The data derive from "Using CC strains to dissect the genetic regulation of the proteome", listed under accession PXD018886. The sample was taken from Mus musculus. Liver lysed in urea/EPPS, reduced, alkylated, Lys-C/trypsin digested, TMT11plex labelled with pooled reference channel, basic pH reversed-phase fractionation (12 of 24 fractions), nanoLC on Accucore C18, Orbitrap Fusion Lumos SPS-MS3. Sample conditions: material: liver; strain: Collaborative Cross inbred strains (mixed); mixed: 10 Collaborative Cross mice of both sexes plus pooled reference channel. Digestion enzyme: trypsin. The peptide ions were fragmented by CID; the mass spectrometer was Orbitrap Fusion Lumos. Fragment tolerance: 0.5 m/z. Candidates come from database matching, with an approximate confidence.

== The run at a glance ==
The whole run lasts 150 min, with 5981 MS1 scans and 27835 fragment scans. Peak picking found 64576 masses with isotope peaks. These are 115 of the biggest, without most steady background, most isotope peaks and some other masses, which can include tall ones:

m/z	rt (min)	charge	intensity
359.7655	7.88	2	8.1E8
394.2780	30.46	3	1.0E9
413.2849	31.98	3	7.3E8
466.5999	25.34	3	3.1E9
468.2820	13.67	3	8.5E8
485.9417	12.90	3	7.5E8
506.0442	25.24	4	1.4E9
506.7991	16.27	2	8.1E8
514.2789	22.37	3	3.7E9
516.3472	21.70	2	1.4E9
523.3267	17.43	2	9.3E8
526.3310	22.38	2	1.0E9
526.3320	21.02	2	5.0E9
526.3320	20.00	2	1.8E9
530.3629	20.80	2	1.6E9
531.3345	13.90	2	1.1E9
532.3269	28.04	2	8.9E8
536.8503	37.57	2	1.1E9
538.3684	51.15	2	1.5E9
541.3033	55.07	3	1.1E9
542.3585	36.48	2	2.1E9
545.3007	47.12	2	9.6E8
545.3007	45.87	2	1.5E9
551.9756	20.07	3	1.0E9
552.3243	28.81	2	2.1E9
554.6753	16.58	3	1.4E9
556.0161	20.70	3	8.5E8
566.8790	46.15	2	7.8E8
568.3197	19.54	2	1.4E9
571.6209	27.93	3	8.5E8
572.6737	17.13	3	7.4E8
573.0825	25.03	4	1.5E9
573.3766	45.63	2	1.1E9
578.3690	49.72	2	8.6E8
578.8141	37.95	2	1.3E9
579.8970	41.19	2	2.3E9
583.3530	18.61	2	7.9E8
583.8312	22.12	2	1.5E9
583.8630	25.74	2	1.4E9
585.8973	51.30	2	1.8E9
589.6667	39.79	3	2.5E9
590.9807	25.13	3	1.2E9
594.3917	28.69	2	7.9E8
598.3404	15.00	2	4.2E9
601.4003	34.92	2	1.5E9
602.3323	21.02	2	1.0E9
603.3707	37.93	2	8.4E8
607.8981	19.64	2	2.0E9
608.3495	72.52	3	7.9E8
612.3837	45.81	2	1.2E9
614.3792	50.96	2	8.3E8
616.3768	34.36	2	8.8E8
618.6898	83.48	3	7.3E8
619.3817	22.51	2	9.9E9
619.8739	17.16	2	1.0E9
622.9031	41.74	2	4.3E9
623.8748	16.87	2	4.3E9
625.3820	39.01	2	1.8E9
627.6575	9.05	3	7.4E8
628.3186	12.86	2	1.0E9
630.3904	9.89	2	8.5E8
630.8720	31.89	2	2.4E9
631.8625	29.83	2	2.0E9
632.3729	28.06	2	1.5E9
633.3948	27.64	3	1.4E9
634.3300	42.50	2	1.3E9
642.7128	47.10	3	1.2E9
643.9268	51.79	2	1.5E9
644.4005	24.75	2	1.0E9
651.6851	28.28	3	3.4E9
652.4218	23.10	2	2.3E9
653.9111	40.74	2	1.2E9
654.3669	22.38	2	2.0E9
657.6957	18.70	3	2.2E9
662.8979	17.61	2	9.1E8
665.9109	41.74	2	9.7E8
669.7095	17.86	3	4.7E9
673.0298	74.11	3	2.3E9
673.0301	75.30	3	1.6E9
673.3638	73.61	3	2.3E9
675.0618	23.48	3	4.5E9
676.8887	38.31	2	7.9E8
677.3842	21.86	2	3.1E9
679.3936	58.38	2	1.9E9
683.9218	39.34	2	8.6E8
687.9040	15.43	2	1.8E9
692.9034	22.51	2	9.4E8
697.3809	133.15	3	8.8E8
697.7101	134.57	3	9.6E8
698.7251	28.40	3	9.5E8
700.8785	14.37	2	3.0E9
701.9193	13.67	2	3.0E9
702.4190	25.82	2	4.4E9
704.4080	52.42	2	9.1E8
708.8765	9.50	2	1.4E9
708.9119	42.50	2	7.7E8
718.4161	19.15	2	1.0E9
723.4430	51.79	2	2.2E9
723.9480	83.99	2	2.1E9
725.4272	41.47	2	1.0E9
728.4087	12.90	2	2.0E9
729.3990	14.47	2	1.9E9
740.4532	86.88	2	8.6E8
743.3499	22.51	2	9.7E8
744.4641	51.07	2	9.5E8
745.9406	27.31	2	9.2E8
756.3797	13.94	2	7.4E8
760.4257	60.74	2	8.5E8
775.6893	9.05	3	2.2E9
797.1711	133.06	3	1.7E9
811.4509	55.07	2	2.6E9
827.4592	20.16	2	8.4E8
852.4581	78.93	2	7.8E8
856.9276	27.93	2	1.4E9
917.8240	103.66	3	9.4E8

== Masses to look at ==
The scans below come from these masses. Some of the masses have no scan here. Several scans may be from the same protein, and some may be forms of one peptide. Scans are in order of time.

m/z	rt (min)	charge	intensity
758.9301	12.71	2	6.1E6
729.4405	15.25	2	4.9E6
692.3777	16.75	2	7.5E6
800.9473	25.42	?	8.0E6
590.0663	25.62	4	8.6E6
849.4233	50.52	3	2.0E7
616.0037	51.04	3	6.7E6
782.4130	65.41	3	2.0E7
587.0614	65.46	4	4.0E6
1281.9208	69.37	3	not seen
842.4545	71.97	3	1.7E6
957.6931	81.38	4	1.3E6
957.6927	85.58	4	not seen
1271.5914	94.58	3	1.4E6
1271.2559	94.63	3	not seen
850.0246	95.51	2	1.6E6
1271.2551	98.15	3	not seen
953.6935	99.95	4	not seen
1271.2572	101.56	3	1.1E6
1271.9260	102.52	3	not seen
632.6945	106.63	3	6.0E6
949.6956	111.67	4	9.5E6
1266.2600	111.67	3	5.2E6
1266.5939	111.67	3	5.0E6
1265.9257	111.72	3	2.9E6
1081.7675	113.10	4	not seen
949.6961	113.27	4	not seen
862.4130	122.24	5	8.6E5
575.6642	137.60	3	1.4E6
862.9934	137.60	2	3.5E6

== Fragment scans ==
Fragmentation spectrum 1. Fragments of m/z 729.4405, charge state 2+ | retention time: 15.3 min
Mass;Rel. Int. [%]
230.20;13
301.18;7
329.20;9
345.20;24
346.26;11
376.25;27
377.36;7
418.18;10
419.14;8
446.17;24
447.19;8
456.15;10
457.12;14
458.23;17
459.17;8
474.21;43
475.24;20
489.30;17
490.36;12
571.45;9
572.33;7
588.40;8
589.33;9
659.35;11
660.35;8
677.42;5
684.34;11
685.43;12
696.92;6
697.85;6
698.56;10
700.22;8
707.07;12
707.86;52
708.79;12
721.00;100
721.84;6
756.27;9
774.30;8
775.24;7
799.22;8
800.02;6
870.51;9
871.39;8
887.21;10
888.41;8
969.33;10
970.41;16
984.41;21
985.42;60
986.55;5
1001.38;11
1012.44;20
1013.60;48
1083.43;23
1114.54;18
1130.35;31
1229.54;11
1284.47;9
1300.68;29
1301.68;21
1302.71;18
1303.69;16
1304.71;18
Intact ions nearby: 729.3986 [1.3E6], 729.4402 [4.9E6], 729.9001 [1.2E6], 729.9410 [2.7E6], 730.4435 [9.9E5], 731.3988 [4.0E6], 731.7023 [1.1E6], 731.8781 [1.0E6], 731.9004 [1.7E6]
Fragment assignments:
* 376.25 = y1 +K(+229.16)
* 489.30 = y2 +L
* 588.40 = y3 +V
* 659.35 = y4 +A
* 458.23 = y7++ +GQA
* 1012.44 = y8 +P
* 345.20 = b1 +(+229.16)-D
* 446.17 = b2 +T
* 799.22 = b6
* 870.51 = b7 +A
* 969.33 = b8 +V
* 571.45 = y3-NH3
* 418.18 = a2
* 377.36 = y1 13C
* 447.19 = b2 13C
Putative IDs:
1) (+229.16)-DTPGQAAVLK(+229.16), probability 99%
Source protein: Uncharacterized protein C6orf132 homolog (Q91Z58)

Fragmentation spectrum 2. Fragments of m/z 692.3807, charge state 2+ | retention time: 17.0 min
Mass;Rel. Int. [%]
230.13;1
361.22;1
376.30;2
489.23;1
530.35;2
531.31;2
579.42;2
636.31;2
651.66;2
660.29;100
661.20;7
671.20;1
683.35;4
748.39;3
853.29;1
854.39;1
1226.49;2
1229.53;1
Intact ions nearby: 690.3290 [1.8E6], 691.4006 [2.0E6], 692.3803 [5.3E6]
Fragment assignments:
* 376.30 = y1 +K(+229.16)
* 748.39 = y4 +PFQ
* 361.22 = b1 +(+229.16)-M
* 636.31 = b3 +QM(+15.99)
* 683.35 = parent-H2O++
Putative IDs:
1) (+229.16)-MQM(+15.99)PFQK(+229.16), probability 90%
Source protein: Galectin-9 (Lgals9, O08573)

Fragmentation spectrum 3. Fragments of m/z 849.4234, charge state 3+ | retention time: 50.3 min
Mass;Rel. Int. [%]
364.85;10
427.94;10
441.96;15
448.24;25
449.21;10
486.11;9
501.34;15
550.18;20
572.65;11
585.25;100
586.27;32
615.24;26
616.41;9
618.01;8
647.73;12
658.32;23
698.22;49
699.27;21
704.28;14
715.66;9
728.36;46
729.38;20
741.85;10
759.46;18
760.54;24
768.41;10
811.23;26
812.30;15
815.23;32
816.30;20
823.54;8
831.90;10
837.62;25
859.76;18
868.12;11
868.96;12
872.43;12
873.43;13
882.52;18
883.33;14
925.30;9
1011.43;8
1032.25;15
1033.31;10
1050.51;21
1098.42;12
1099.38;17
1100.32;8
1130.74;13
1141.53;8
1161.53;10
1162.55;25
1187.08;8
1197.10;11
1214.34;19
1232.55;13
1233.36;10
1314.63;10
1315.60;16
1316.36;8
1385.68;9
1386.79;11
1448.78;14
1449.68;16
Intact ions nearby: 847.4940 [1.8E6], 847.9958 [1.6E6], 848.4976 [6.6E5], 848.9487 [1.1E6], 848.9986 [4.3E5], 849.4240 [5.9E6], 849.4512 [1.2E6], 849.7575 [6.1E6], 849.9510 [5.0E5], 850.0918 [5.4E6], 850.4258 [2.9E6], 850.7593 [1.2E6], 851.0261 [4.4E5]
Fragment assignments:
* 448.24 = y3 +C(+57.02)LR
* 585.25 = y4 +H
* 698.22 = y5 +I
* 811.23 = y6 +L
* 882.52 = y7 +A
* 441.96 = y7++
* 1011.43 = y8 +E
* 1098.42 = y9 +S
* 1314.63 = y11 +TD
* 1385.68 = y12 +A
* 501.34 = b3 +(+229.16)-TVA
* 615.24 = b4 +N
* 728.36 = b5 +L
* 815.23 = b6 +S
* 872.43 = b7 +G
* 1032.25 = b8 +C(+57.02)
* 1161.53 = b9 +E
* 1232.55 = b10 +A
* 1448.78 = b12 +TD
* 768.41 = b13++ +S
* 925.30 = b16++ +EAL
* 1315.60 = b11-H2O
* 759.46 = b13-H2O++
* 658.32 = b11-H2O++ or y11++
* 449.21 = y3 13C
* 586.27 = y4 13C
* 616.41 = b4 13C
* 699.27 = y5 13C
* 729.38 = b5 13C
* 812.30 = y6 13C
* 816.30 = b6 13C
* 1033.31 = b8 13C
* 1233.36 = b10 13C
Putative IDs:
1) (+229.16)-TVANLSGC(+57.02)EATDSEALIHC(+57.02)LR, probability 99%
Source protein: Pyrethroid hydrolase Ces2a (Ces2a, Q8QZR3)

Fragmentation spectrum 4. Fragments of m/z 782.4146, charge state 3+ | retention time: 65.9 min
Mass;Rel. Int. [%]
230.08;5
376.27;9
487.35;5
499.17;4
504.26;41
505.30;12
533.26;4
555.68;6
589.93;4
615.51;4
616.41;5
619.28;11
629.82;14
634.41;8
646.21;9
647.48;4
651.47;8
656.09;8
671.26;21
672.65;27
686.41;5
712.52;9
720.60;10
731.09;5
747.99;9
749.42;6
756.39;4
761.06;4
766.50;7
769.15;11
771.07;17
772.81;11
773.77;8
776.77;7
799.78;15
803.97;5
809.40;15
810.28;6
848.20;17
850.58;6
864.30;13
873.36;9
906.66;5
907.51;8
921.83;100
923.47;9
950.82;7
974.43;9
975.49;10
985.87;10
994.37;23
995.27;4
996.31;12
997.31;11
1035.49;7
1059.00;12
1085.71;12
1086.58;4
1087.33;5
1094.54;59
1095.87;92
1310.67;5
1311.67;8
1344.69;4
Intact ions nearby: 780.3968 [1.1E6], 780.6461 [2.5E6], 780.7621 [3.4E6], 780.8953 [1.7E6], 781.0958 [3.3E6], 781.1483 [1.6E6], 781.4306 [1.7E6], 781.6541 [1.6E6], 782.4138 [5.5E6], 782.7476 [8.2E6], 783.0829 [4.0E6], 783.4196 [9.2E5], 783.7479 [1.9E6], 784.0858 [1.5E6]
Fragment assignments:
* 376.27 = y1 +K(+229.16)
* 504.26 = y3 +AG
* 619.28 = y4 +D
* 996.31 = y7 +PE(+21.98)E
* 1310.67 = y11
* 656.09 = y11++
* 712.52 = y12++ +I
* 769.15 = y13++ +L
* 850.58 = y14++ +Y
* 994.37 = y17++ +SSI
* 533.26 = b3 +(+229.16)-ESS
* 646.21 = b4 +I
* 809.40 = b5 +Y
* 1035.49 = b7 +LI
* 799.78 = b13++
* 864.30 = b14++ +E
* 921.83 = b15++ +D
* 487.35 = y3-NH3
* 589.93 = y9-H2O++
* 810.28 = b5 13C
Putative IDs:
1) (+229.16)-ESSIYLIGGSIPEEDAGK(+229.16) with a sodium ion in place of a proton (+21.982 Da) (unlocalised), probability 90%
Source protein: Omega-amidase NIT2 (Nit2, Q9JHW2)

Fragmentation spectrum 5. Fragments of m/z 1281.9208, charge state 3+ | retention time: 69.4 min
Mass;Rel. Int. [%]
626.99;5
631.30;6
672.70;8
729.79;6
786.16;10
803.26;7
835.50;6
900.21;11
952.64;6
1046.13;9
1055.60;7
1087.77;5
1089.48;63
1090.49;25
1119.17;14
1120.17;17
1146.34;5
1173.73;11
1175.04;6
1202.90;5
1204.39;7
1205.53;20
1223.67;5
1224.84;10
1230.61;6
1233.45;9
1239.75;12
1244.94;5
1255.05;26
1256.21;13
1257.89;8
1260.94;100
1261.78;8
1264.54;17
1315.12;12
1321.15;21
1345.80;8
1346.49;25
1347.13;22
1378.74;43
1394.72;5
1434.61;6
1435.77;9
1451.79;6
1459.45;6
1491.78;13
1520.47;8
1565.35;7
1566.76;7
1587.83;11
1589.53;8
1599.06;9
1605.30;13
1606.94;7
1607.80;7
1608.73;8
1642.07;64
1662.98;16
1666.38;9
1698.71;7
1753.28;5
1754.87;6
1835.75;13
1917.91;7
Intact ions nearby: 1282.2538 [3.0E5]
Fragment assignments:
* 1089.48 = y9
* 1434.61 = y12 +TED
* 1606.94 = y14 +GD
* 672.70 = b9++
* 786.16 = b11++ +LL
* 835.50 = b12++ +V
* 900.21 = b13++ +E
* 1046.13 = b15++ +EY
* 1205.53 = b18++ +M(+15.99)GD
* 1835.75 = b29++
* 631.30 = y5-H2O
* 1090.49 = y9 13C
* 1607.80 = y14 13C
Putative IDs:
1) (+229.16)-M(+31.99)MLPPEC(+57.02)SHLLVEEYM(+15.99)GDTEDPETLQAQFR, probability 25%
2) (+229.16)-MM(+31.99)LPPEC(+57.02)SHLLVEEYM(+15.99)GDTEDPETLQAQFR, probability 15%
3) anything else, probability 60%
These differ only in where the modification sits.
Source protein: Pyrethroid hydrolase Ces2a (Ces2a, Q8QZR3), if the peptide is right

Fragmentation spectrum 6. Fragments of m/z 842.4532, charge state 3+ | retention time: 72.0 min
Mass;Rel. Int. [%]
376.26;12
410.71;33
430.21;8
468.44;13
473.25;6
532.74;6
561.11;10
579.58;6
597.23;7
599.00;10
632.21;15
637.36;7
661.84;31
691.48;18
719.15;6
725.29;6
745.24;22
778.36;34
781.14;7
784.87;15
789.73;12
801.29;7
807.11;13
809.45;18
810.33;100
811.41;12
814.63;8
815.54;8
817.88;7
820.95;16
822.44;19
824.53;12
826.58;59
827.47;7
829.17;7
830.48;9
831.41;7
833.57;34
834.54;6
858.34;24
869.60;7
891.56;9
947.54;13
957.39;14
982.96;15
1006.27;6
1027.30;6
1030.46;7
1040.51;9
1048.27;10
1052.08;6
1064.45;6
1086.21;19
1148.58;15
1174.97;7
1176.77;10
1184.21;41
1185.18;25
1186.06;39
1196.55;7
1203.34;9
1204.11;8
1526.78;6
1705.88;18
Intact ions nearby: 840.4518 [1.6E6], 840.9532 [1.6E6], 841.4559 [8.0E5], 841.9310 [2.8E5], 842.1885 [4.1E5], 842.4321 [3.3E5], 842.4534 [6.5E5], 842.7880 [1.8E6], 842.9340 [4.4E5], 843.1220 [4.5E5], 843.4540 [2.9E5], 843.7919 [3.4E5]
Fragment assignments:
* 376.26 = y1 +K(+229.16)
* 410.71 = y3++ +SK(+229.16)
* 468.44 = y4++ +D
* 1064.45 = y5 +E
* 532.74 = y5++
* 597.23 = y6++ +E
* 661.84 = y7++ +E
* 719.15 = y8++ +D
* 784.87 = y9++ +M
* 947.54 = y12++ +LLV
* 982.96 = y13++ +A
* 1048.27 = y14++ +M
* 430.21 = b2 +(+229.16)-AE
* 561.11 = b3 +M
* 632.21 = b4 +A
* 745.24 = b5 +L
* 858.34 = b6 +L
* 957.39 = b7 +V
* 1203.34 = b9 +MD
* 1705.88 = b13
* 830.48 = a6
Putative IDs:
1) (+229.16)-AEMALLVMDEEEDSK(+229.16)K(+229.16), probability 99%
Source protein: ESF1 homolog (Esf1, Q3V1V3)

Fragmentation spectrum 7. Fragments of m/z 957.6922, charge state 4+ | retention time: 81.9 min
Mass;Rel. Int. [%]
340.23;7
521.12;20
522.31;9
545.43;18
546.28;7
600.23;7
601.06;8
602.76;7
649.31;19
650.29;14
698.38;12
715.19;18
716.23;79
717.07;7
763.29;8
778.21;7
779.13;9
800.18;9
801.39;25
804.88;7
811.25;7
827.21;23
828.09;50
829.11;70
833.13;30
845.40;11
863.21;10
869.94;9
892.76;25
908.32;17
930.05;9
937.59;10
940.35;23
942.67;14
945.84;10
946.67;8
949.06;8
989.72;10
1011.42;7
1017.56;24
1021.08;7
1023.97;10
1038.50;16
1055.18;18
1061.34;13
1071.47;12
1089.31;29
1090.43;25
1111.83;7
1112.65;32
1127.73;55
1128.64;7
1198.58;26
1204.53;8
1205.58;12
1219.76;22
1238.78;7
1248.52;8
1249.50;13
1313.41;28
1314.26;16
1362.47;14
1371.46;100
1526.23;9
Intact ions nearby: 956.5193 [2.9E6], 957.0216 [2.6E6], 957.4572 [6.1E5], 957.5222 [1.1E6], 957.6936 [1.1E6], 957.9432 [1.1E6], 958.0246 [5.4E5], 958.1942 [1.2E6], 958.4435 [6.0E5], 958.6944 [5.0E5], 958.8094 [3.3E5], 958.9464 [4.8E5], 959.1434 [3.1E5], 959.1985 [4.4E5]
Fragment assignments:
* 521.12 = y4
* 649.31 = y5 +Q
* 863.21 = y7 +TL
* 1089.31 = y9 +PE
* 545.43 = y9++
* 1204.53 = y10 +D
* 602.76 = y10++
* 1362.47 = y23++
* 778.21 = b11++
* 827.21 = b12++ +V
* 1111.83 = b16++
* 1248.52 = b19++ +GDT
* 845.40 = y7-H2O
* 1071.47 = y9-H2O
* 1238.78 = b19-H2O++
* 522.31 = y4 13C
* 1090.43 = y9 13C
Putative IDs:
1) (+229.16)-M(+15.99)MLPPEC(+57.02)SHLLVEEYM(+15.99)GDTEDPETLQAQFR, probability 50%
2) (+229.16)-MM(+15.99)LPPEC(+57.02)SHLLVEEYM(+15.99)GDTEDPETLQAQFR, probability 30%
3) (+229.16)-M(+15.99)M(+15.99)LPPEC(+57.02)SHLLVEEYMGDTEDPETLQAQFR, probability 5%
These differ only in where the modification sits.
Source protein: Pyrethroid hydrolase Ces2a (Ces2a, Q8QZR3)

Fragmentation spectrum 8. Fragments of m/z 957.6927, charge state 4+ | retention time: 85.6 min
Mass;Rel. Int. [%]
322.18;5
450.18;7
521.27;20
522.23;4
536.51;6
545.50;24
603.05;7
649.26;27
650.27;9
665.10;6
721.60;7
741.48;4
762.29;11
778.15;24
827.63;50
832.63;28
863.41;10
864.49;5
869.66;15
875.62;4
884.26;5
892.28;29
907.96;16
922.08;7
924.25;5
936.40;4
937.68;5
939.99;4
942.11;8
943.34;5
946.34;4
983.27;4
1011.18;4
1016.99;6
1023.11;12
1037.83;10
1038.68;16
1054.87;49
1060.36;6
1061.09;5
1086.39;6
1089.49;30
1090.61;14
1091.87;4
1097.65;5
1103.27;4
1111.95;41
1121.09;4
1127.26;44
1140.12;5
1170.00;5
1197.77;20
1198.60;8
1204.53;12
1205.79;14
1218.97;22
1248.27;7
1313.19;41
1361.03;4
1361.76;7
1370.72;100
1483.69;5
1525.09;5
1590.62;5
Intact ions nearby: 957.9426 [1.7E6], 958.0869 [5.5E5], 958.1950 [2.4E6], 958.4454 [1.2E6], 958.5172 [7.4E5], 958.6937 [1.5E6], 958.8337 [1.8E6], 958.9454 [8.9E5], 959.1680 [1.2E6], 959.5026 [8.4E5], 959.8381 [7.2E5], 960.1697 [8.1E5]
Fragment assignments:
* 322.18 = y2 +FR
* 450.18 = y3 +Q
* 521.27 = y4 +A
* 649.26 = y5 +Q
* 762.29 = y6 +L
* 863.41 = y7 +T
* 1089.49 = y9 +PE
* 545.50 = y9++
* 1204.53 = y10 +D
* 778.15 = b11++
* 827.63 = b12++ +V
* 892.28 = b13++ +E
* 1111.95 = b16++ +EYM(+15.99)
* 1140.12 = b17++ +G
* 1197.77 = b18++ +D
* 1248.27 = b19++ +T
* 1590.62 = b25++
* 1086.39 = b7-H2O
* 1361.03 = b21-H2O++
* 1037.83 = b15++ or y26+++
* 522.23 = y4 13C
* 650.27 = y5 13C
* 864.49 = y7 13C
* 1090.61 = y9 13C
Putative IDs:
1) (+229.16)-M(+15.99)MLPPEC(+57.02)SHLLVEEYM(+15.99)GDTEDPETLQAQFR, probability 50%
2) (+229.16)-MM(+15.99)LPPEC(+57.02)SHLLVEEYM(+15.99)GDTEDPETLQAQFR, probability 50%
These differ only in where the modification sits.
Source protein: Pyrethroid hydrolase Ces2a (Ces2a, Q8QZR3)

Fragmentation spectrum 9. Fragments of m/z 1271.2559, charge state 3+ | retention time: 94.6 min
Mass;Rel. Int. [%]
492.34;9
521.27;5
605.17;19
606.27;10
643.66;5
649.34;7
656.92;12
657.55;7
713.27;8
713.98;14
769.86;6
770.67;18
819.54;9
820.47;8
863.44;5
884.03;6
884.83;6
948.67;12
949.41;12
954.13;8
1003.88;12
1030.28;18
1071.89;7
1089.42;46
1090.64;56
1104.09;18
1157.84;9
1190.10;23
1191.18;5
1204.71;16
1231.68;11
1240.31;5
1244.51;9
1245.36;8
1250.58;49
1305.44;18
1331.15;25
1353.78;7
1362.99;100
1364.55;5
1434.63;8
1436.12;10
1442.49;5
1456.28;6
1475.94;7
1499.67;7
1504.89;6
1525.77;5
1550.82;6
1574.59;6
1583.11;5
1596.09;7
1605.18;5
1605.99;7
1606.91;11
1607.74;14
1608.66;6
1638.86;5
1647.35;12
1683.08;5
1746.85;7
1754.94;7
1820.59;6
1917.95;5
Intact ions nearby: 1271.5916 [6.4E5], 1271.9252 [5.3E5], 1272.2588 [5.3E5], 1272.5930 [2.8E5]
Fragment assignments:
* 521.27 = y4
* 649.34 = y5 +Q
* 863.44 = y7 +TL
* 1089.42 = y9 +PE
* 1204.71 = y10 +D
* 1434.63 = y12 +TE
* 1606.91 = y14 +GD
* 1250.58 = y21++
* 1362.99 = y23++ +SH
* 1442.49 = y24++ +C(+57.02)
* 492.34 = b2 +(+229.16)-MM
* 605.17 = b3 +L
* 656.92 = b9++
* 713.27 = b10++ +L
* 769.86 = b11++ +L
* 819.54 = b12++ +V
* 884.03 = b13++ +E
* 948.67 = b14++ +E
* 1030.28 = b15++ +Y
* 1240.31 = b19++
* 1525.77 = b24++
* 606.27 = b3 13C
Putative IDs:
1) (+229.16)-MMLPPEC(+57.02)SHLLVEEYM(+15.99)GDTEDPETLQAQFR, probability 99%
Source protein: Pyrethroid hydrolase Ces2a (Ces2a, Q8QZR3)

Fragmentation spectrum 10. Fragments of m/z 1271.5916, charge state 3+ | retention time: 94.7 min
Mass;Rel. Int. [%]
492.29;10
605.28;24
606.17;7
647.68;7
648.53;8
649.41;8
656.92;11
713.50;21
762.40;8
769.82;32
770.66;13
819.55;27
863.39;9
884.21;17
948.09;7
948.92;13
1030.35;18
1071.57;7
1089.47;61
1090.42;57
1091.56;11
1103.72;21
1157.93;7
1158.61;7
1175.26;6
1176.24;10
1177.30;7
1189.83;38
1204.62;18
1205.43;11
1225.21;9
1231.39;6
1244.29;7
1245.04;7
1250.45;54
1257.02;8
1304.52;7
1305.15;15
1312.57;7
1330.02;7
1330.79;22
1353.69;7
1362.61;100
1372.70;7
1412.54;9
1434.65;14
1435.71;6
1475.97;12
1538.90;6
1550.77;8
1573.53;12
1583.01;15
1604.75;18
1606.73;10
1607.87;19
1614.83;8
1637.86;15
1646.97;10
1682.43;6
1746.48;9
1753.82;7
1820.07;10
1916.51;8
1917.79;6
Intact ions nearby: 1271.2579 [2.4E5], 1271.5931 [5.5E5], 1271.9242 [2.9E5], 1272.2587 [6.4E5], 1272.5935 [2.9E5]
Fragment assignments:
* 762.40 = y6
* 863.39 = y7 +T
* 1089.47 = y9 +PE
* 1204.62 = y10 +D
* 1434.65 = y12 +TE
* 1606.73 = y14 +GD
* 1753.82 = y15 +M(+15.99)
* 1250.45 = y21++
* 492.29 = b2 +(+229.16)-MM
* 605.28 = b3 +L
* 1312.57 = b9
* 656.92 = b9++
* 713.50 = b10++ +L
* 1538.90 = b11 +L
* 769.82 = b11++
* 1637.86 = b12 +V
* 819.55 = b12++
* 884.21 = b13++ +E
* 948.92 = b14++ +E
* 1030.35 = b15++ +Y
* 1103.72 = b16++ +M(+15.99)
* 1189.83 = b18++ +GD
* 1304.52 = b20++ +TE
* 1071.57 = y9-H2O
* 606.17 = b3 13C
* 1205.43 = y10 13C
* 1435.71 = y12 13C
Putative IDs:
1) (+229.16)-MMLPPEC(+57.02)SHLLVEEYM(+15.99)GDTEDPETLQAQFR selected as M+1, probability 99%
Source protein: Pyrethroid hydrolase Ces2a (Ces2a, Q8QZR3)

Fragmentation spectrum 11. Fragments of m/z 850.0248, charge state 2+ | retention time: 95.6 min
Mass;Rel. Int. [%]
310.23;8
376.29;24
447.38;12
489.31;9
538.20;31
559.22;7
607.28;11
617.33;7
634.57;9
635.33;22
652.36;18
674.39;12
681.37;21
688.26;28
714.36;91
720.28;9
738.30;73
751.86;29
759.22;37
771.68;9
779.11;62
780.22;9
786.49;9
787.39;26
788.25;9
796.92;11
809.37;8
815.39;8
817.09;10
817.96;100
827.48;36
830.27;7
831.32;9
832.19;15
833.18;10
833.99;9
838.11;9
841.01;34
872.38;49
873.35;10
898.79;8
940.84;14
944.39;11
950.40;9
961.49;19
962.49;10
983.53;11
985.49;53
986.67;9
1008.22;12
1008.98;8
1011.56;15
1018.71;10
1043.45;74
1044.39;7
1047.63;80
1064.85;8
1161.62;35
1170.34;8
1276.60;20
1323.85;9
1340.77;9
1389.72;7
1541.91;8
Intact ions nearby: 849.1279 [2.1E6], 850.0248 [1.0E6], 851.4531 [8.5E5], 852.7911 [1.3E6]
Fragment assignments:
* 376.29 = y1 +K(+229.16)
* 489.31 = y2 +L
* 617.33 = y3 +Q
* 714.36 = y4 +P
* 827.48 = y5 +L
* 1011.56 = y7 +AI
* 1340.77 = y10 +SLE
* 559.22 = b3 +(+229.16)-ESL
* 688.26 = b4 +E
* 759.22 = b5 +A
* 872.38 = b6 +I
* 985.49 = b7 +L
* 809.37 = y5-H2O
* 841.01 = parent-H2O++
* 873.35 = b6 13C
* 986.67 = b7 13C
Putative IDs:
1) (+229.16)-ESLEAILPQLK(+229.16), probability 99%
Source protein: Interferon-induced protein with tetratricopeptide repeats 3 (Ifit3, Q64345)

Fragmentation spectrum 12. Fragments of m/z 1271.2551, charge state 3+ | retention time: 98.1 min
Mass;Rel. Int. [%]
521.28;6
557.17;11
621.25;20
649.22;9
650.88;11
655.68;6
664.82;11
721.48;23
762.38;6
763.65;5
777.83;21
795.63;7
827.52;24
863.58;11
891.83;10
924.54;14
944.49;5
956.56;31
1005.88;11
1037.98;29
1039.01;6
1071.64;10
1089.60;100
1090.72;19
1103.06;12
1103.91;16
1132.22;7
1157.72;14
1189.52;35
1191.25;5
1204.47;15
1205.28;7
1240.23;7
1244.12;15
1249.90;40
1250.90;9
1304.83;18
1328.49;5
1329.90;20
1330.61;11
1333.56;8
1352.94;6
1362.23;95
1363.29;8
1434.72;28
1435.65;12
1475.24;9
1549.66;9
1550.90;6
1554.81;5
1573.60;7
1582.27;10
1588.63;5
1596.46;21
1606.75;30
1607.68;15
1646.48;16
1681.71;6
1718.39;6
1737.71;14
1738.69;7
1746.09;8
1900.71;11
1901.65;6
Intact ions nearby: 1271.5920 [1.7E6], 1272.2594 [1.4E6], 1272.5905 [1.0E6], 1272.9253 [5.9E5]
Same precursor as scan 9, but 4 min later. A modification may sit on another residue here, which would move the fragments between the two sites. Shared peaks include scan 9's b19++, y4, y5, y7, y9, y10 and y14.
Fragment assignments:
* 521.28 = y4
* 649.22 = y5 +Q
* 762.38 = y6 +L
* 863.58 = y7 +T
* 1089.60 = y9 +PE
* 1204.47 = y10 +D
* 1333.56 = y11 +E
* 1549.66 = y13 +DT
* 1606.75 = y14 +G
* 1737.71 = y15 +M
* 1900.71 = y16 +Y
* 1596.46 = y27++
* 1718.39 = y29++ +ML
* 621.25 = b3 +(+229.16)-M(+15.99)ML
* 944.49 = b6 +PPE
* 1328.49 = b9 +C(+57.02)SH
* 664.82 = b9++
* 721.48 = b10++ +L
* 1554.81 = b11 +L
* 777.83 = b11++
* 827.52 = b12++ +V
* 891.83 = b13++ +E
* 956.56 = b14++ +E
* 1037.98 = b15++ +Y
* 1103.91 = b16++ +M
* 1132.22 = b17++ +G
* 1189.52 = b18++ +D
* 1240.23 = b19++ +T
* 1304.83 = b20++ +E
* 1362.23 = b21++ +D
* 1475.24 = b23++ +PE
* 1582.27 = b25++ +TL
* 1646.48 = b26++ +Q
* 1681.71 = b27++ +A
* 1746.09 = b28++ +Q
* 1588.63 = y14-H2O
* 1434.72 = y12 or y24++
* 1090.72 = y9 13C
* 1205.28 = y10 13C
* 1607.68 = y14 13C
* 1738.69 = y15 13C
* 1901.65 = y16 13C
Putative IDs:
1) (+229.16)-M(+15.99)MLPPEC(+57.02)SHLLVEEYMGDTEDPETLQAQFR, probability 70%
2) (+229.16)-MM(+15.99)LPPEC(+57.02)SHLLVEEYMGDTEDPETLQAQFR, probability 25%
These differ only in where the modification sits.
Source protein: Pyrethroid hydrolase Ces2a (Ces2a, Q8QZR3)

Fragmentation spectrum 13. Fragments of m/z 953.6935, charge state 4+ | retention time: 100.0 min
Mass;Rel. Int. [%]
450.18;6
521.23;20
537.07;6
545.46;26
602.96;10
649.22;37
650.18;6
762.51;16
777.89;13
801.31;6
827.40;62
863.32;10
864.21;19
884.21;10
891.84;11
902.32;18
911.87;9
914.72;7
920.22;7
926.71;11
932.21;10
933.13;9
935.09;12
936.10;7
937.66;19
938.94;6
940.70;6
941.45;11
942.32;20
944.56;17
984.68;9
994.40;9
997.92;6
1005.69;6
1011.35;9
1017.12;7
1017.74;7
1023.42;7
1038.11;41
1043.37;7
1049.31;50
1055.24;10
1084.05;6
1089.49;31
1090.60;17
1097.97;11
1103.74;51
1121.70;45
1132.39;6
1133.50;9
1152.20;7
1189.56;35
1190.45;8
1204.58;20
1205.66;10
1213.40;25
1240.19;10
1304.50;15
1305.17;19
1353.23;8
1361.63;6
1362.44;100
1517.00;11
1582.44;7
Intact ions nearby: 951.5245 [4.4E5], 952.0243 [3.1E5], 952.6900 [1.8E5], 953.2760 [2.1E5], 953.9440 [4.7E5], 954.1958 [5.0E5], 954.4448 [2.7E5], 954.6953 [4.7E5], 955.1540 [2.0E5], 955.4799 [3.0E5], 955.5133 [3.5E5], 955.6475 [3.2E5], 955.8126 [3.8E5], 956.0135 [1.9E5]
Same neutral mass as scan 9, at another charge, but 5 min later. A modification may sit on another residue here, which would move the fragments between the two sites. The peaks in common include scan 9's b19++, y4, y5, y7, y9 and y10.
Fragment assignments:
* 450.18 = y3 +QFR
* 521.23 = y4 +A
* 649.22 = y5 +Q
* 762.51 = y6 +L
* 863.32 = y7 +T
* 1089.49 = y9 +PE
* 545.46 = y9++
* 1204.58 = y10 +D
* 602.96 = y10++
* 944.56 = b6
* 777.89 = b11++
* 827.40 = b12++ +V
* 891.84 = b13++ +E
* 1038.11 = b15++ +EY
* 1103.74 = b16++ +M
* 1132.39 = b17++ +G
* 1189.56 = b18++ +D
* 1240.19 = b19++ +T
* 1304.50 = b20++ +E
* 1362.44 = b21++ +D
* 1582.44 = b25++
* 1353.23 = b21-H2O++
* 650.18 = y5 13C
* 1090.60 = y9 13C
* 1205.66 = y10 13C
Putative IDs:
1) (+229.16)-MM(+15.99)LPPEC(+57.02)SHLLVEEYMGDTEDPETLQAQFR, probability 55%
2) (+229.16)-M(+15.99)MLPPEC(+57.02)SHLLVEEYMGDTEDPETLQAQFR, probability 45%
These differ only in where the modification sits.
Source protein: Pyrethroid hydrolase Ces2a (Ces2a, Q8QZR3)

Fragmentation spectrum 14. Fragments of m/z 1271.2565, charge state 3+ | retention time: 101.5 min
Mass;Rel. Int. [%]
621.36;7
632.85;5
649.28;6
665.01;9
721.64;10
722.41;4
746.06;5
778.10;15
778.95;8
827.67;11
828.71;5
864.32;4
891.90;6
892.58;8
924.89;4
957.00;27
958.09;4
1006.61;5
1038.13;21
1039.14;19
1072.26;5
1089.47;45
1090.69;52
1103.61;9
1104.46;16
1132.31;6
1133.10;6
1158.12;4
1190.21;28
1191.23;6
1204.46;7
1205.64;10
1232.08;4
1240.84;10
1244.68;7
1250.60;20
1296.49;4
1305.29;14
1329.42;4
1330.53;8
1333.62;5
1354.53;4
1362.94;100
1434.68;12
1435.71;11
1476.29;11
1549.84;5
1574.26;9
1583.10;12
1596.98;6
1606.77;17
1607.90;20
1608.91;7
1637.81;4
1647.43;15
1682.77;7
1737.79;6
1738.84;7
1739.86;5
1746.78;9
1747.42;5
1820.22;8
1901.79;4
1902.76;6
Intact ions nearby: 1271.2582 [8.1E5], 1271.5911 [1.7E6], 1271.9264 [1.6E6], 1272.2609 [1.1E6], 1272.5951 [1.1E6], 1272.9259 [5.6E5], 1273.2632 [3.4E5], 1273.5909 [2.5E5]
Same precursor as scan 9, but 7 min later. A modification may sit on another residue here, which would move the fragments between the two sites. The peaks in common include scan 9's y5, y9, y10, y12 and y14.
Fragment assignments:
* 649.28 = y5
* 1089.47 = y9
* 1204.46 = y10 +D
* 1333.62 = y11 +E
* 1434.68 = y12 +T
* 1549.84 = y13 +D
* 1606.77 = y14 +G
* 1737.79 = y15 +M
* 1354.53 = y23++
* 621.36 = b3 +(+229.16)-M(+15.99)ML
* 1104.46 = b7
* 665.01 = b9++ +SH
* 721.64 = b10++ +L
* 778.10 = b11++ +L
* 827.67 = b12++ +V
* 891.90 = b13++ +E
* 1038.13 = b15++ +EY
* 1103.61 = b16++ +M
* 1132.31 = b17++ +G
* 1006.61 = y17-H2O++
* 1435.71 = y12 13C
* 1607.90 = y14 13C
* 1738.84 = y15 13C
Putative IDs:
1) (+229.16)-M(+15.99)MLPPEC(+57.02)SHLLVEEYMGDTEDPETLQAQFR, probability 65%
2) (+229.16)-MM(+15.99)LPPEC(+57.02)SHLLVEEYMGDTEDPETLQAQFR, probability 35%
These differ only in where the modification sits.
Source protein: Pyrethroid hydrolase Ces2a (Ces2a, Q8QZR3)

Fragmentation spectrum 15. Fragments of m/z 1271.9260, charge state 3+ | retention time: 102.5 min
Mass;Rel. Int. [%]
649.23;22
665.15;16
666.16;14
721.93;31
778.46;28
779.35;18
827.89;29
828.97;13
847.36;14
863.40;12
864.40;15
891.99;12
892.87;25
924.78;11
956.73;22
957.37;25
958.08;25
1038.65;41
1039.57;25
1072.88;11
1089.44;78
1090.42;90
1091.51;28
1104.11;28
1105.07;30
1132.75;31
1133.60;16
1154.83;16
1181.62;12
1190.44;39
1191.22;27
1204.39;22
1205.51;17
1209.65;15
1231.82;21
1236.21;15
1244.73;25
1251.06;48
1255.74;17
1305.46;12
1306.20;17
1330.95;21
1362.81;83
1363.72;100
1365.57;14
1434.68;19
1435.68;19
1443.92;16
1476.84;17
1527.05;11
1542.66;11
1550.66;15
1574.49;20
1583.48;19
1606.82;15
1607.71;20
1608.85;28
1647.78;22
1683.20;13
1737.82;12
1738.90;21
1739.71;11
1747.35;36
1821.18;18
Fragment assignments:
* 649.23 = y5
* 863.40 = y7 +TL
* 1089.44 = y9 +PE
* 1204.39 = y10 +D
* 891.99 = b13++
* 956.73 = y24+++ or b14++
* 1434.68 = y24++ or y12
* 1205.51 = y10 13C
Putative IDs:
1) (+229.16)-M(+15.99)MLPPEC(+57.02)SHLLVEEYMGDTEDPETLQAQFR selected as M+2, probability 45%
2) (+229.16)-MM(+15.99)LPPEC(+57.02)SHLLVEEYMGDTEDPETLQAQFR selected as M+2, probability 40%
These differ only in where the modification sits.
Source protein: Pyrethroid hydrolase Ces2a (Ces2a, Q8QZR3)

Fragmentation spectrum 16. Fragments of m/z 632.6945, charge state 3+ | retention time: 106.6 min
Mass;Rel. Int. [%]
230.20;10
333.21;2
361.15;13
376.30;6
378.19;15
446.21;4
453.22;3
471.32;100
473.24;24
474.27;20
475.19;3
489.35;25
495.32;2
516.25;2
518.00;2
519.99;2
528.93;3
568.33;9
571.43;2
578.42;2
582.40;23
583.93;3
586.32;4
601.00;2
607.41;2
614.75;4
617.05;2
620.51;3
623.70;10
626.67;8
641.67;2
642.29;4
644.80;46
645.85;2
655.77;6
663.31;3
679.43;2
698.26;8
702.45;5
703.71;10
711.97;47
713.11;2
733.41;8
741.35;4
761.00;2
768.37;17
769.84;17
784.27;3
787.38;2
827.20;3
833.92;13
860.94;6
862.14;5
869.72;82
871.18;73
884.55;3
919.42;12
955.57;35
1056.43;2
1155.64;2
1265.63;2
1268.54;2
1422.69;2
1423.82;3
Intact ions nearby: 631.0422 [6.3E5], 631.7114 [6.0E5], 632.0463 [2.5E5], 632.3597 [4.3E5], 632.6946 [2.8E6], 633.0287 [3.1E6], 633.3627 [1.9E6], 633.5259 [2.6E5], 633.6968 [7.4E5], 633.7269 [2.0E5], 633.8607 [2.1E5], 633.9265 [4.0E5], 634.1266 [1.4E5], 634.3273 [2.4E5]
Fragment assignments:
* 376.30 = y1 +K(+229.16)
* 473.24 = y2 +P
* 586.32 = y3 +L
* 733.41 = y4 +F
* 884.55 = y5 +E(+21.98)
* 471.32 = y6++ +G
* 1056.43 = y7 +D
* 528.93 = y7++
* 1155.64 = y8 +V
* 663.31 = y10++ +AV
* 1422.69 = y11 +P
* 711.97 = y11++
* 768.37 = y12++ +I
* 361.15 = b1 +(+229.16)-M
* 642.29 = b4 +IPA
* 741.35 = b5 +V
* 955.57 = b7 +VD
* 582.40 = b9++ +GE(+21.98)
* 655.77 = b10++ +F
* 1423.82 = b11 +L
* 568.33 = y3-H2O
* 333.21 = a1
* 446.21 = a2
* 626.67 = parent-H2O+++
Putative IDs:
1) (+229.16)-MIPAVVDGEFLPK(+229.16) + a sodium ion in place of a proton (+21.982 Da) (site open), probability 90%
Source protein: Pyrethroid hydrolase Ces2a (Ces2a, Q8QZR3)

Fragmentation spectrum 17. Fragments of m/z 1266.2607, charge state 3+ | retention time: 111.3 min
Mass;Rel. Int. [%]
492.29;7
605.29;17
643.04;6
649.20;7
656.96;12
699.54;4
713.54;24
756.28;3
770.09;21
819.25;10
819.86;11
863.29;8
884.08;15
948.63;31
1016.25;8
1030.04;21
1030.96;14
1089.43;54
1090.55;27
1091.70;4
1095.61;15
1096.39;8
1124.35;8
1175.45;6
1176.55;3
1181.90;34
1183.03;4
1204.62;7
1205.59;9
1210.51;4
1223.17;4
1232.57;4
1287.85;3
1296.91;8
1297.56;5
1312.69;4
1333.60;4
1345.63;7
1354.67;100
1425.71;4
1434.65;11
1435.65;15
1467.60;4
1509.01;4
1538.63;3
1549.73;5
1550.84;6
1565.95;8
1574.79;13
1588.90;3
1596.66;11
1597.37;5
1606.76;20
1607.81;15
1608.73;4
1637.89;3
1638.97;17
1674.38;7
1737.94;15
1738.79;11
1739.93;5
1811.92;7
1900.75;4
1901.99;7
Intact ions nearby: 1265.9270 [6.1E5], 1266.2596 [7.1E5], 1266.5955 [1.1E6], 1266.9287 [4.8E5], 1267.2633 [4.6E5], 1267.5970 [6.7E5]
Fragment assignments:
* 649.20 = y5
* 863.29 = y7 +TL
* 1089.43 = y9 +PE
* 1204.62 = y10 +D
* 1333.60 = y11 +E
* 1549.73 = y13 +DT
* 1606.76 = y14 +G
* 1900.75 = y16 +YM
* 1354.67 = y23++
* 1596.66 = y27++
* 492.29 = b2 +(+229.16)-MM
* 605.29 = b3 +L
* 1175.45 = b8
* 1312.69 = b9 +H
* 656.96 = b9++
* 1425.71 = b10 +L
* 713.54 = b10++
* 770.09 = b11++ +L
* 1637.89 = b12 +V
* 819.86 = b12++
* 884.08 = b13++ +E
* 948.63 = b14++ +E
* 1030.04 = b15++ +Y
* 1095.61 = b16++ +M
* 1124.35 = b17++ +G
* 1181.90 = b18++ +D
* 1296.91 = b20++ +TE
* 1223.17 = b19-H2O++
* 1434.65 = y12 or y24++
* 1737.94 = b28++ or y15
* 1090.55 = y9 13C
* 1176.55 = b8 13C
* 1550.84 = y13 13C
* 1607.81 = y14 13C
Putative IDs:
1) (+229.16)-MMLPPEC(+57.02)SHLLVEEYMGDTEDPETLQAQFR selected as M+1, probability 99%
Source protein: Pyrethroid hydrolase Ces2a (Ces2a, Q8QZR3)

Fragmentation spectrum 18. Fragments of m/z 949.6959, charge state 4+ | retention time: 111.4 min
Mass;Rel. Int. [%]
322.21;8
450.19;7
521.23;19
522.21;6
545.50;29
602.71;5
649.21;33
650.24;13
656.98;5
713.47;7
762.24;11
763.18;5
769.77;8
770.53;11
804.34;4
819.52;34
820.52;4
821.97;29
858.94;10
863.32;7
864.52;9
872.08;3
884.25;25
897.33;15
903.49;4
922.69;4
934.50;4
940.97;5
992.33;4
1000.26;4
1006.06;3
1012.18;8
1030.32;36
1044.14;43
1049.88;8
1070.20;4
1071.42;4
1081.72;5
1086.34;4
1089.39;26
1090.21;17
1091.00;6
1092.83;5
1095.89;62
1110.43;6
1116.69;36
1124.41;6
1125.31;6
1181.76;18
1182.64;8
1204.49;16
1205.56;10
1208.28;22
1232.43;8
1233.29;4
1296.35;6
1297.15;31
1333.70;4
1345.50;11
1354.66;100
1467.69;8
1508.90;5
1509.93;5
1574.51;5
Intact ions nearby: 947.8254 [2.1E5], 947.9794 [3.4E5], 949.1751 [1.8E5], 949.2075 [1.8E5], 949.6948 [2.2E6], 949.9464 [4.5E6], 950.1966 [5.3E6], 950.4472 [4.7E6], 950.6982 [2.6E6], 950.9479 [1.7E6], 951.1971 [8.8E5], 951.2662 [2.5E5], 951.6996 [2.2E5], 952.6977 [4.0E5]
Compared with scan 9, this peptide measures about 15.99 Da lighter. The peaks in common include scan 9's b12++, b13++, b15++, y4, y5, y7, y9 and y10. Moved by the same mass, divided by the ion's charge: that scan's y23++ to 1354.66.
Fragment assignments:
* 322.21 = y2 +FR
* 450.19 = y3 +Q
* 521.23 = y4 +A
* 649.21 = y5 +Q
* 762.24 = y6 +L
* 863.32 = y7 +T
* 992.33 = y8 +E
* 1089.39 = y9 +P
* 545.50 = y9++
* 1204.49 = y10 +D
* 602.71 = y10++
* 1333.70 = y11 +E
* 1354.66 = y23++
* 903.49 = y23+++
* 656.98 = b9++
* 713.47 = b10++ +L
* 769.77 = b11++ +L
* 819.52 = b12++ +V
* 884.25 = b13++ +E
* 1030.32 = b15++ +EY
* 1095.89 = b16++ +M
* 1181.76 = b18++ +GD
* 522.21 = y4 13C
* 650.24 = y5 13C
* 763.18 = y6 13C
* 1090.21 = y9 13C
* 1205.56 = y10 13C
Putative IDs:
1) (+229.16)-MMLPPEC(+57.02)SHLLVEEYMGDTEDPETLQAQFR, probability 99%
Source protein: Pyrethroid hydrolase Ces2a (Ces2a, Q8QZR3)

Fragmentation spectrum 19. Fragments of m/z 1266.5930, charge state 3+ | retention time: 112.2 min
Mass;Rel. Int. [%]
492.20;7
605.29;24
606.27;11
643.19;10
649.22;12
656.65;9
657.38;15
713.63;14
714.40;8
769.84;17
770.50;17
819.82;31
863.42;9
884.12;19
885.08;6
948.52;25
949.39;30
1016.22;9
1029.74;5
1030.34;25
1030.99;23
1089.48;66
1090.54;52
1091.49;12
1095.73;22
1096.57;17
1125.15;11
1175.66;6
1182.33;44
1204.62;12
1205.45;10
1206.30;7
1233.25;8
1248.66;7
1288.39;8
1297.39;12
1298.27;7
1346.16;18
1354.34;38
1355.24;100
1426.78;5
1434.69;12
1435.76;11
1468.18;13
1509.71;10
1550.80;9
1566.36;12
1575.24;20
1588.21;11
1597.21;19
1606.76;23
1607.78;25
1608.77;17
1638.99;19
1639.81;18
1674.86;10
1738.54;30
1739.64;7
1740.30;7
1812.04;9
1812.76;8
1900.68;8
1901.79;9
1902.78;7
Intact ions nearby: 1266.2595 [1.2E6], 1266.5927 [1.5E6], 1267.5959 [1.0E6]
Fragment assignments:
* 649.22 = y5
* 863.42 = y7 +TL
* 1089.48 = y9 +PE
* 1204.62 = y10 +D
* 1434.69 = y12 +TE
* 1606.76 = y14 +GD
* 1900.68 = y16 +YM
* 492.20 = b2 +(+229.16)-MM
* 605.29 = b3 +L
* 1175.66 = b8
* 656.65 = b9++ +H
* 713.63 = b10++ +L
* 769.84 = b11++ +L
* 819.82 = b12++ +V
* 884.12 = b13++ +E
* 948.52 = b14++ +E
* 1030.34 = b15++ +Y
* 1095.73 = b16++ +M
* 1354.34 = b21++
* 606.27 = b3 13C
* 1090.54 = y9 13C
* 1205.45 = y10 13C
* 1435.76 = y12 13C
* 1607.78 = y14 13C
* 1901.79 = y16 13C
Putative IDs:
1) (+229.16)-MMLPPEC(+57.02)SHLLVEEYMGDTEDPETLQAQFR selected as M+2, probability 90%
2) (+229.16)-MMLPPEC(+57.02)SHLLVEEYMGDTEDPETLQ(+0.98)AQFR selected as M+1, probability 5%
The extra dalton could be deamidation or an isotope peak.
Source protein: Pyrethroid hydrolase Ces2a (Ces2a, Q8QZR3)

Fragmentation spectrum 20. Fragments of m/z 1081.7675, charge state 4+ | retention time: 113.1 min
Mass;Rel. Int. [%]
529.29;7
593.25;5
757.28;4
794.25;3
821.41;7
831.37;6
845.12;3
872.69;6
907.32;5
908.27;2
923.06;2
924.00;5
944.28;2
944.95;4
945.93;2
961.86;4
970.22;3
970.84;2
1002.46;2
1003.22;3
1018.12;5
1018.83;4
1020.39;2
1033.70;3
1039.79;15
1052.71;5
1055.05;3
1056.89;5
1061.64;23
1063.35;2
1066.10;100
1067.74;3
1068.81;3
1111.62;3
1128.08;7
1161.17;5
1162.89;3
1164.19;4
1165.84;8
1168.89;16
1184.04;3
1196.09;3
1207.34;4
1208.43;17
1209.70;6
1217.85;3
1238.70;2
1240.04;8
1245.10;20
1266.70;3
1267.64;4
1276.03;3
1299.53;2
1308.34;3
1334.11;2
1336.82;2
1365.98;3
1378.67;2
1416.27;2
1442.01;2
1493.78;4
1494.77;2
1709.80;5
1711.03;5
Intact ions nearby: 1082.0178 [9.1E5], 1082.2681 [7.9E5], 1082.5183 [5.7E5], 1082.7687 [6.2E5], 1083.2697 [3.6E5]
Fragment assignments:
* 593.25 = y5
* 821.41 = y7 +LD
* 1002.46 = y18++
* 1196.09 = y21++ +C(+57.02)QV
* 1240.04 = y22++ +S
* 1308.34 = y23++ +H
* 1416.27 = y25++ +TD
* 1039.79 = y28+++ +GLD
* 794.25 = b5
* 907.32 = b6 +L
* 1378.67 = b10
* 1493.78 = b11 +D
* 1709.80 = b13 +TD
* 1161.17 = b18++
* 1168.89 = b29+++
* 1208.43 = b8 or b19-H2O++
* 908.27 = b6 13C
* 1494.77 = b11 13C
Putative IDs:
1) (+229.16)-AQFMSLWDGLDTDHSC(+57.02)QVIVMGATNRPQDLDSAIM(+15.99)R, probability 98%
Source protein: Outer mitochondrial transmembrane helix translocase (Atad1, Q9D5T0)

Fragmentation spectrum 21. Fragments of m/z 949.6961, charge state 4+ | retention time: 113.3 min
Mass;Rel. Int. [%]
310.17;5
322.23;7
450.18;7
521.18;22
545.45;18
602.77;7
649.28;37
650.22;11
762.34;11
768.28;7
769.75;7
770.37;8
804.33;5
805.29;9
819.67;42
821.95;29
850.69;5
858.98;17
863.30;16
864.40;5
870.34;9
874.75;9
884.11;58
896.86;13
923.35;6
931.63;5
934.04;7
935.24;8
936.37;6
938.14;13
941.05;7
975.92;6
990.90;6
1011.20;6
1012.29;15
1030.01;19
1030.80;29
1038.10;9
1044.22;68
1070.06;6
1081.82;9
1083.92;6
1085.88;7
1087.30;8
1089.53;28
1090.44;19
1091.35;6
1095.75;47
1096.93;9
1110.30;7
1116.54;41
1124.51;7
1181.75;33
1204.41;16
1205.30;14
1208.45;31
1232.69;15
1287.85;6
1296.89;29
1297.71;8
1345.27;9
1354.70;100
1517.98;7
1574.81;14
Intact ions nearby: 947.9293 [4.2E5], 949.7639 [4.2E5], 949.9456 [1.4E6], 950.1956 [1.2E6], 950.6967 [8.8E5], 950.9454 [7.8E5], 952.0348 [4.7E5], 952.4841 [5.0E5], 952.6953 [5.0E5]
The same precursor as scan 18, but 2 min later. Shared peaks include scan 18's y5, y6, y7, y9, y9++, y10, y10++ and y23++.
Fragment assignments:
* 322.23 = y2 +FR
* 450.18 = y3 +Q
* 521.18 = y4 +A
* 649.28 = y5 +Q
* 762.34 = y6 +L
* 863.30 = y7 +T
* 1089.53 = y9 +PE
* 545.45 = y9++
* 1204.41 = y10 +D
* 602.77 = y10++
* 1354.70 = y23++
* 770.37 = b11++
* 819.67 = b12++ +V
* 884.11 = b13++ +E
* 1030.01 = b15++ +EY
* 1095.75 = b16++ +M
* 1181.75 = b18++ +GD
* 1296.89 = b20++ +TE
* 650.22 = y5 13C
* 864.40 = y7 13C
* 1090.44 = y9 13C
* 1205.30 = y10 13C
Putative IDs:
1) (+229.16)-MMLPPEC(+57.02)SHLLVEEYMGDTEDPETLQAQFR, probability 99%
Source protein: Pyrethroid hydrolase Ces2a (Ces2a, Q8QZR3)

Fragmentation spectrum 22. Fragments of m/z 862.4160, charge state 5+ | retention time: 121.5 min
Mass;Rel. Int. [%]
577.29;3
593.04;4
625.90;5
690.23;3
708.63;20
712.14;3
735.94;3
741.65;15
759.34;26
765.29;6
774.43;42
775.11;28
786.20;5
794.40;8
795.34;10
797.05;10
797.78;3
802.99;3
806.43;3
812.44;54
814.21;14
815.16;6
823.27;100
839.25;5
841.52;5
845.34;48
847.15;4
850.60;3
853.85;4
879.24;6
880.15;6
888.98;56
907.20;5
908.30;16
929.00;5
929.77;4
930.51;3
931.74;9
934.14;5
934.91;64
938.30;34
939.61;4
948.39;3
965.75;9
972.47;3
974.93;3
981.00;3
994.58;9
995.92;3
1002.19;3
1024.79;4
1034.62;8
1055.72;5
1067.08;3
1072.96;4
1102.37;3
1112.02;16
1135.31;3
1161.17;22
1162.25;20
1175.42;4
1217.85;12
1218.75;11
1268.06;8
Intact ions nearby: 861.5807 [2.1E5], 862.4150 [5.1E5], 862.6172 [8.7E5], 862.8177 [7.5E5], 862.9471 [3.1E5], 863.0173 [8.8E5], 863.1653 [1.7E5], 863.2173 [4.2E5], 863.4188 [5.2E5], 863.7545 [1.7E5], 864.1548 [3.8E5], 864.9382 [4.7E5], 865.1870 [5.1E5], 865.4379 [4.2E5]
Compared with scan 20, this peptide measures about 16.00 Da lighter. Recurring here: that scan's b5 and b18++. Moved by the same mass, divided by the ion's charge: scan 20's y5 to 577.29, y18++ to 994.58.
Fragment assignments:
* 577.29 = y5
* 708.63 = y12++
* 823.27 = y15++ +GAT
* 938.30 = y17++ +VM
* 994.58 = y18++ +I
* 794.40 = b5
* 1161.17 = b18++
* 1217.85 = b19++ +I
Putative IDs:
1) (+229.16)-AQFMSLWDGLDTDHSC(+57.02)QVIVMGATNRPQDLDSAIMR, probability 90%
Source protein: Outer mitochondrial transmembrane helix translocase (Atad1, Q9D5T0)

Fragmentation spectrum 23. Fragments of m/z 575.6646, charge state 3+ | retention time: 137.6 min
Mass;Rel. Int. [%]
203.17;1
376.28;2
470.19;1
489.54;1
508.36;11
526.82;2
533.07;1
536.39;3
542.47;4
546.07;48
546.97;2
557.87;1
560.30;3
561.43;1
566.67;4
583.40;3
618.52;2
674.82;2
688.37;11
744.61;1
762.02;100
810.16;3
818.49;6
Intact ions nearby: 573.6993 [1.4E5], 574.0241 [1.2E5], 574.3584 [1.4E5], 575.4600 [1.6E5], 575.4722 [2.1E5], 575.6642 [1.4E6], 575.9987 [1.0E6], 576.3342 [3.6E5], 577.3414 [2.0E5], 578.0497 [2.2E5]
Fragment assignments:
* 688.37 = b10++
* 762.02 = b11++ +F
* 818.49 = b12++ +L
Putative IDs:
1) (+229.16)-DNTIEHLLPLFLA, probability 99%
Source protein: Serine/threonine-protein phosphatase 2A 65 kDa regulatory subunit A alpha isoform (Ppp2r1a, Q76MZ3)

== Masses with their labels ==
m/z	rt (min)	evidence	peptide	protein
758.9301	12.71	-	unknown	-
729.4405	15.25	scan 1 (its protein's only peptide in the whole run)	(+229.16)-DTPGQAAVLK(+229.16)	Uncharacterized protein C6orf132 homolog (Q91Z58) (rests on one peptide)
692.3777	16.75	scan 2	(+229.16)-MQM(+15.99)PFQK(+229.16)	Lgals9
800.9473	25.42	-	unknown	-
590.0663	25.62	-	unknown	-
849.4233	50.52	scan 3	(+229.16)-TVANLSGC(+57.02)EATDSEALIHC(+57.02)LR	Ces2a
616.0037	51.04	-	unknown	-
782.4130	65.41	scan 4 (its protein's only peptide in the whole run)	(+229.16)-ESSIYLIGGSIPEEDAGK(+229.16) and a sodium ion in place of a proton (+21.982 Da), position not fixed by the fragments	Nit2 (rests on one peptide)
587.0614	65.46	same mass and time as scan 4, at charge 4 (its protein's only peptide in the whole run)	(+229.16)-ESSIYLIGGSIPEEDAGK(+229.16) and a sodium ion in place of a proton (+21.982 Da), position not fixed by the fragments	Nit2 (rests on one peptide)
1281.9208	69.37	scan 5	(+229.16)-M(+31.99)MLPPEC(+57.02)SHLLVEEYM(+15.99)GDTEDPETLQAQFR (only a guess)	Ces2a, if the peptide is right
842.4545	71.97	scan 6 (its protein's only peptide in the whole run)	(+229.16)-AEMALLVMDEEEDSK(+229.16)K(+229.16)	Esf1 (rests on one peptide)
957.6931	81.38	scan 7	(+229.16)-M(+15.99)MLPPEC(+57.02)SHLLVEEYM(+15.99)GDTEDPETLQAQFR (site uncertain)	Ces2a
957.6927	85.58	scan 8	(+229.16)-M(+15.99)MLPPEC(+57.02)SHLLVEEYM(+15.99)GDTEDPETLQAQFR (site uncertain)	Ces2a
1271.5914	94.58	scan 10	(+229.16)-MMLPPEC(+57.02)SHLLVEEYM(+15.99)GDTEDPETLQAQFR selected as M+1	Ces2a
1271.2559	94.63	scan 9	(+229.16)-MMLPPEC(+57.02)SHLLVEEYM(+15.99)GDTEDPETLQAQFR	Ces2a
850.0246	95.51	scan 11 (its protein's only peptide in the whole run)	(+229.16)-ESLEAILPQLK(+229.16)	Ifit3 (rests on one peptide)
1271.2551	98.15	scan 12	(+229.16)-M(+15.99)MLPPEC(+57.02)SHLLVEEYMGDTEDPETLQAQFR (site uncertain)	Ces2a
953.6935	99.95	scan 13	(+229.16)-MM(+15.99)LPPEC(+57.02)SHLLVEEYMGDTEDPETLQAQFR (site uncertain)	Ces2a
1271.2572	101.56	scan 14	(+229.16)-M(+15.99)MLPPEC(+57.02)SHLLVEEYMGDTEDPETLQAQFR (site uncertain)	Ces2a
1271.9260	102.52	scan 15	(+229.16)-M(+15.99)MLPPEC(+57.02)SHLLVEEYMGDTEDPETLQAQFR selected as M+2 (site uncertain)	Ces2a
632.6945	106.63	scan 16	(+229.16)-MIPAVVDGEFLPK(+229.16) with a sodium ion in place of a proton (+21.982 Da) (unlocalised)	Ces2a
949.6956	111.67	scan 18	(+229.16)-MMLPPEC(+57.02)SHLLVEEYMGDTEDPETLQAQFR	Ces2a
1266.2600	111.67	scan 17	(+229.16)-MMLPPEC(+57.02)SHLLVEEYMGDTEDPETLQAQFR selected as M+1	Ces2a
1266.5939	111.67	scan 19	(+229.16)-MMLPPEC(+57.02)SHLLVEEYMGDTEDPETLQAQFR selected as M+2	Ces2a
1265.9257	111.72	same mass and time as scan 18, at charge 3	(+229.16)-MMLPPEC(+57.02)SHLLVEEYMGDTEDPETLQAQFR	Ces2a
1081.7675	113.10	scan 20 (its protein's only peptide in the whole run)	(+229.16)-AQFMSLWDGLDTDHSC(+57.02)QVIVMGATNRPQDLDSAIM(+15.99)R	Atad1 (rests on one peptide)
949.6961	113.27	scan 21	(+229.16)-MMLPPEC(+57.02)SHLLVEEYMGDTEDPETLQAQFR	Ces2a
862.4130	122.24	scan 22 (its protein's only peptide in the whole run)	(+229.16)-AQFMSLWDGLDTDHSC(+57.02)QVIVMGATNRPQDLDSAIMR	Atad1 (rests on one peptide)
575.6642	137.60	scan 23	(+229.16)-DNTIEHLLPLFLA	Ppp2r1a
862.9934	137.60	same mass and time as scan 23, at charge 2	(+229.16)-DNTIEHLLPLFLA	Ppp2r1a

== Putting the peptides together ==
- Scans 3, 7, 8, 9, 10, 12, 13, 14, 15, 16, 17, 18, 19 and 21: 3 peptides of Pyrethroid hydrolase Ces2a (Ces2a, Q8QZR3). These scans cover residues 272-292, 308-320 and 378-407 of its 558 residues. Scan 5 may belong here too.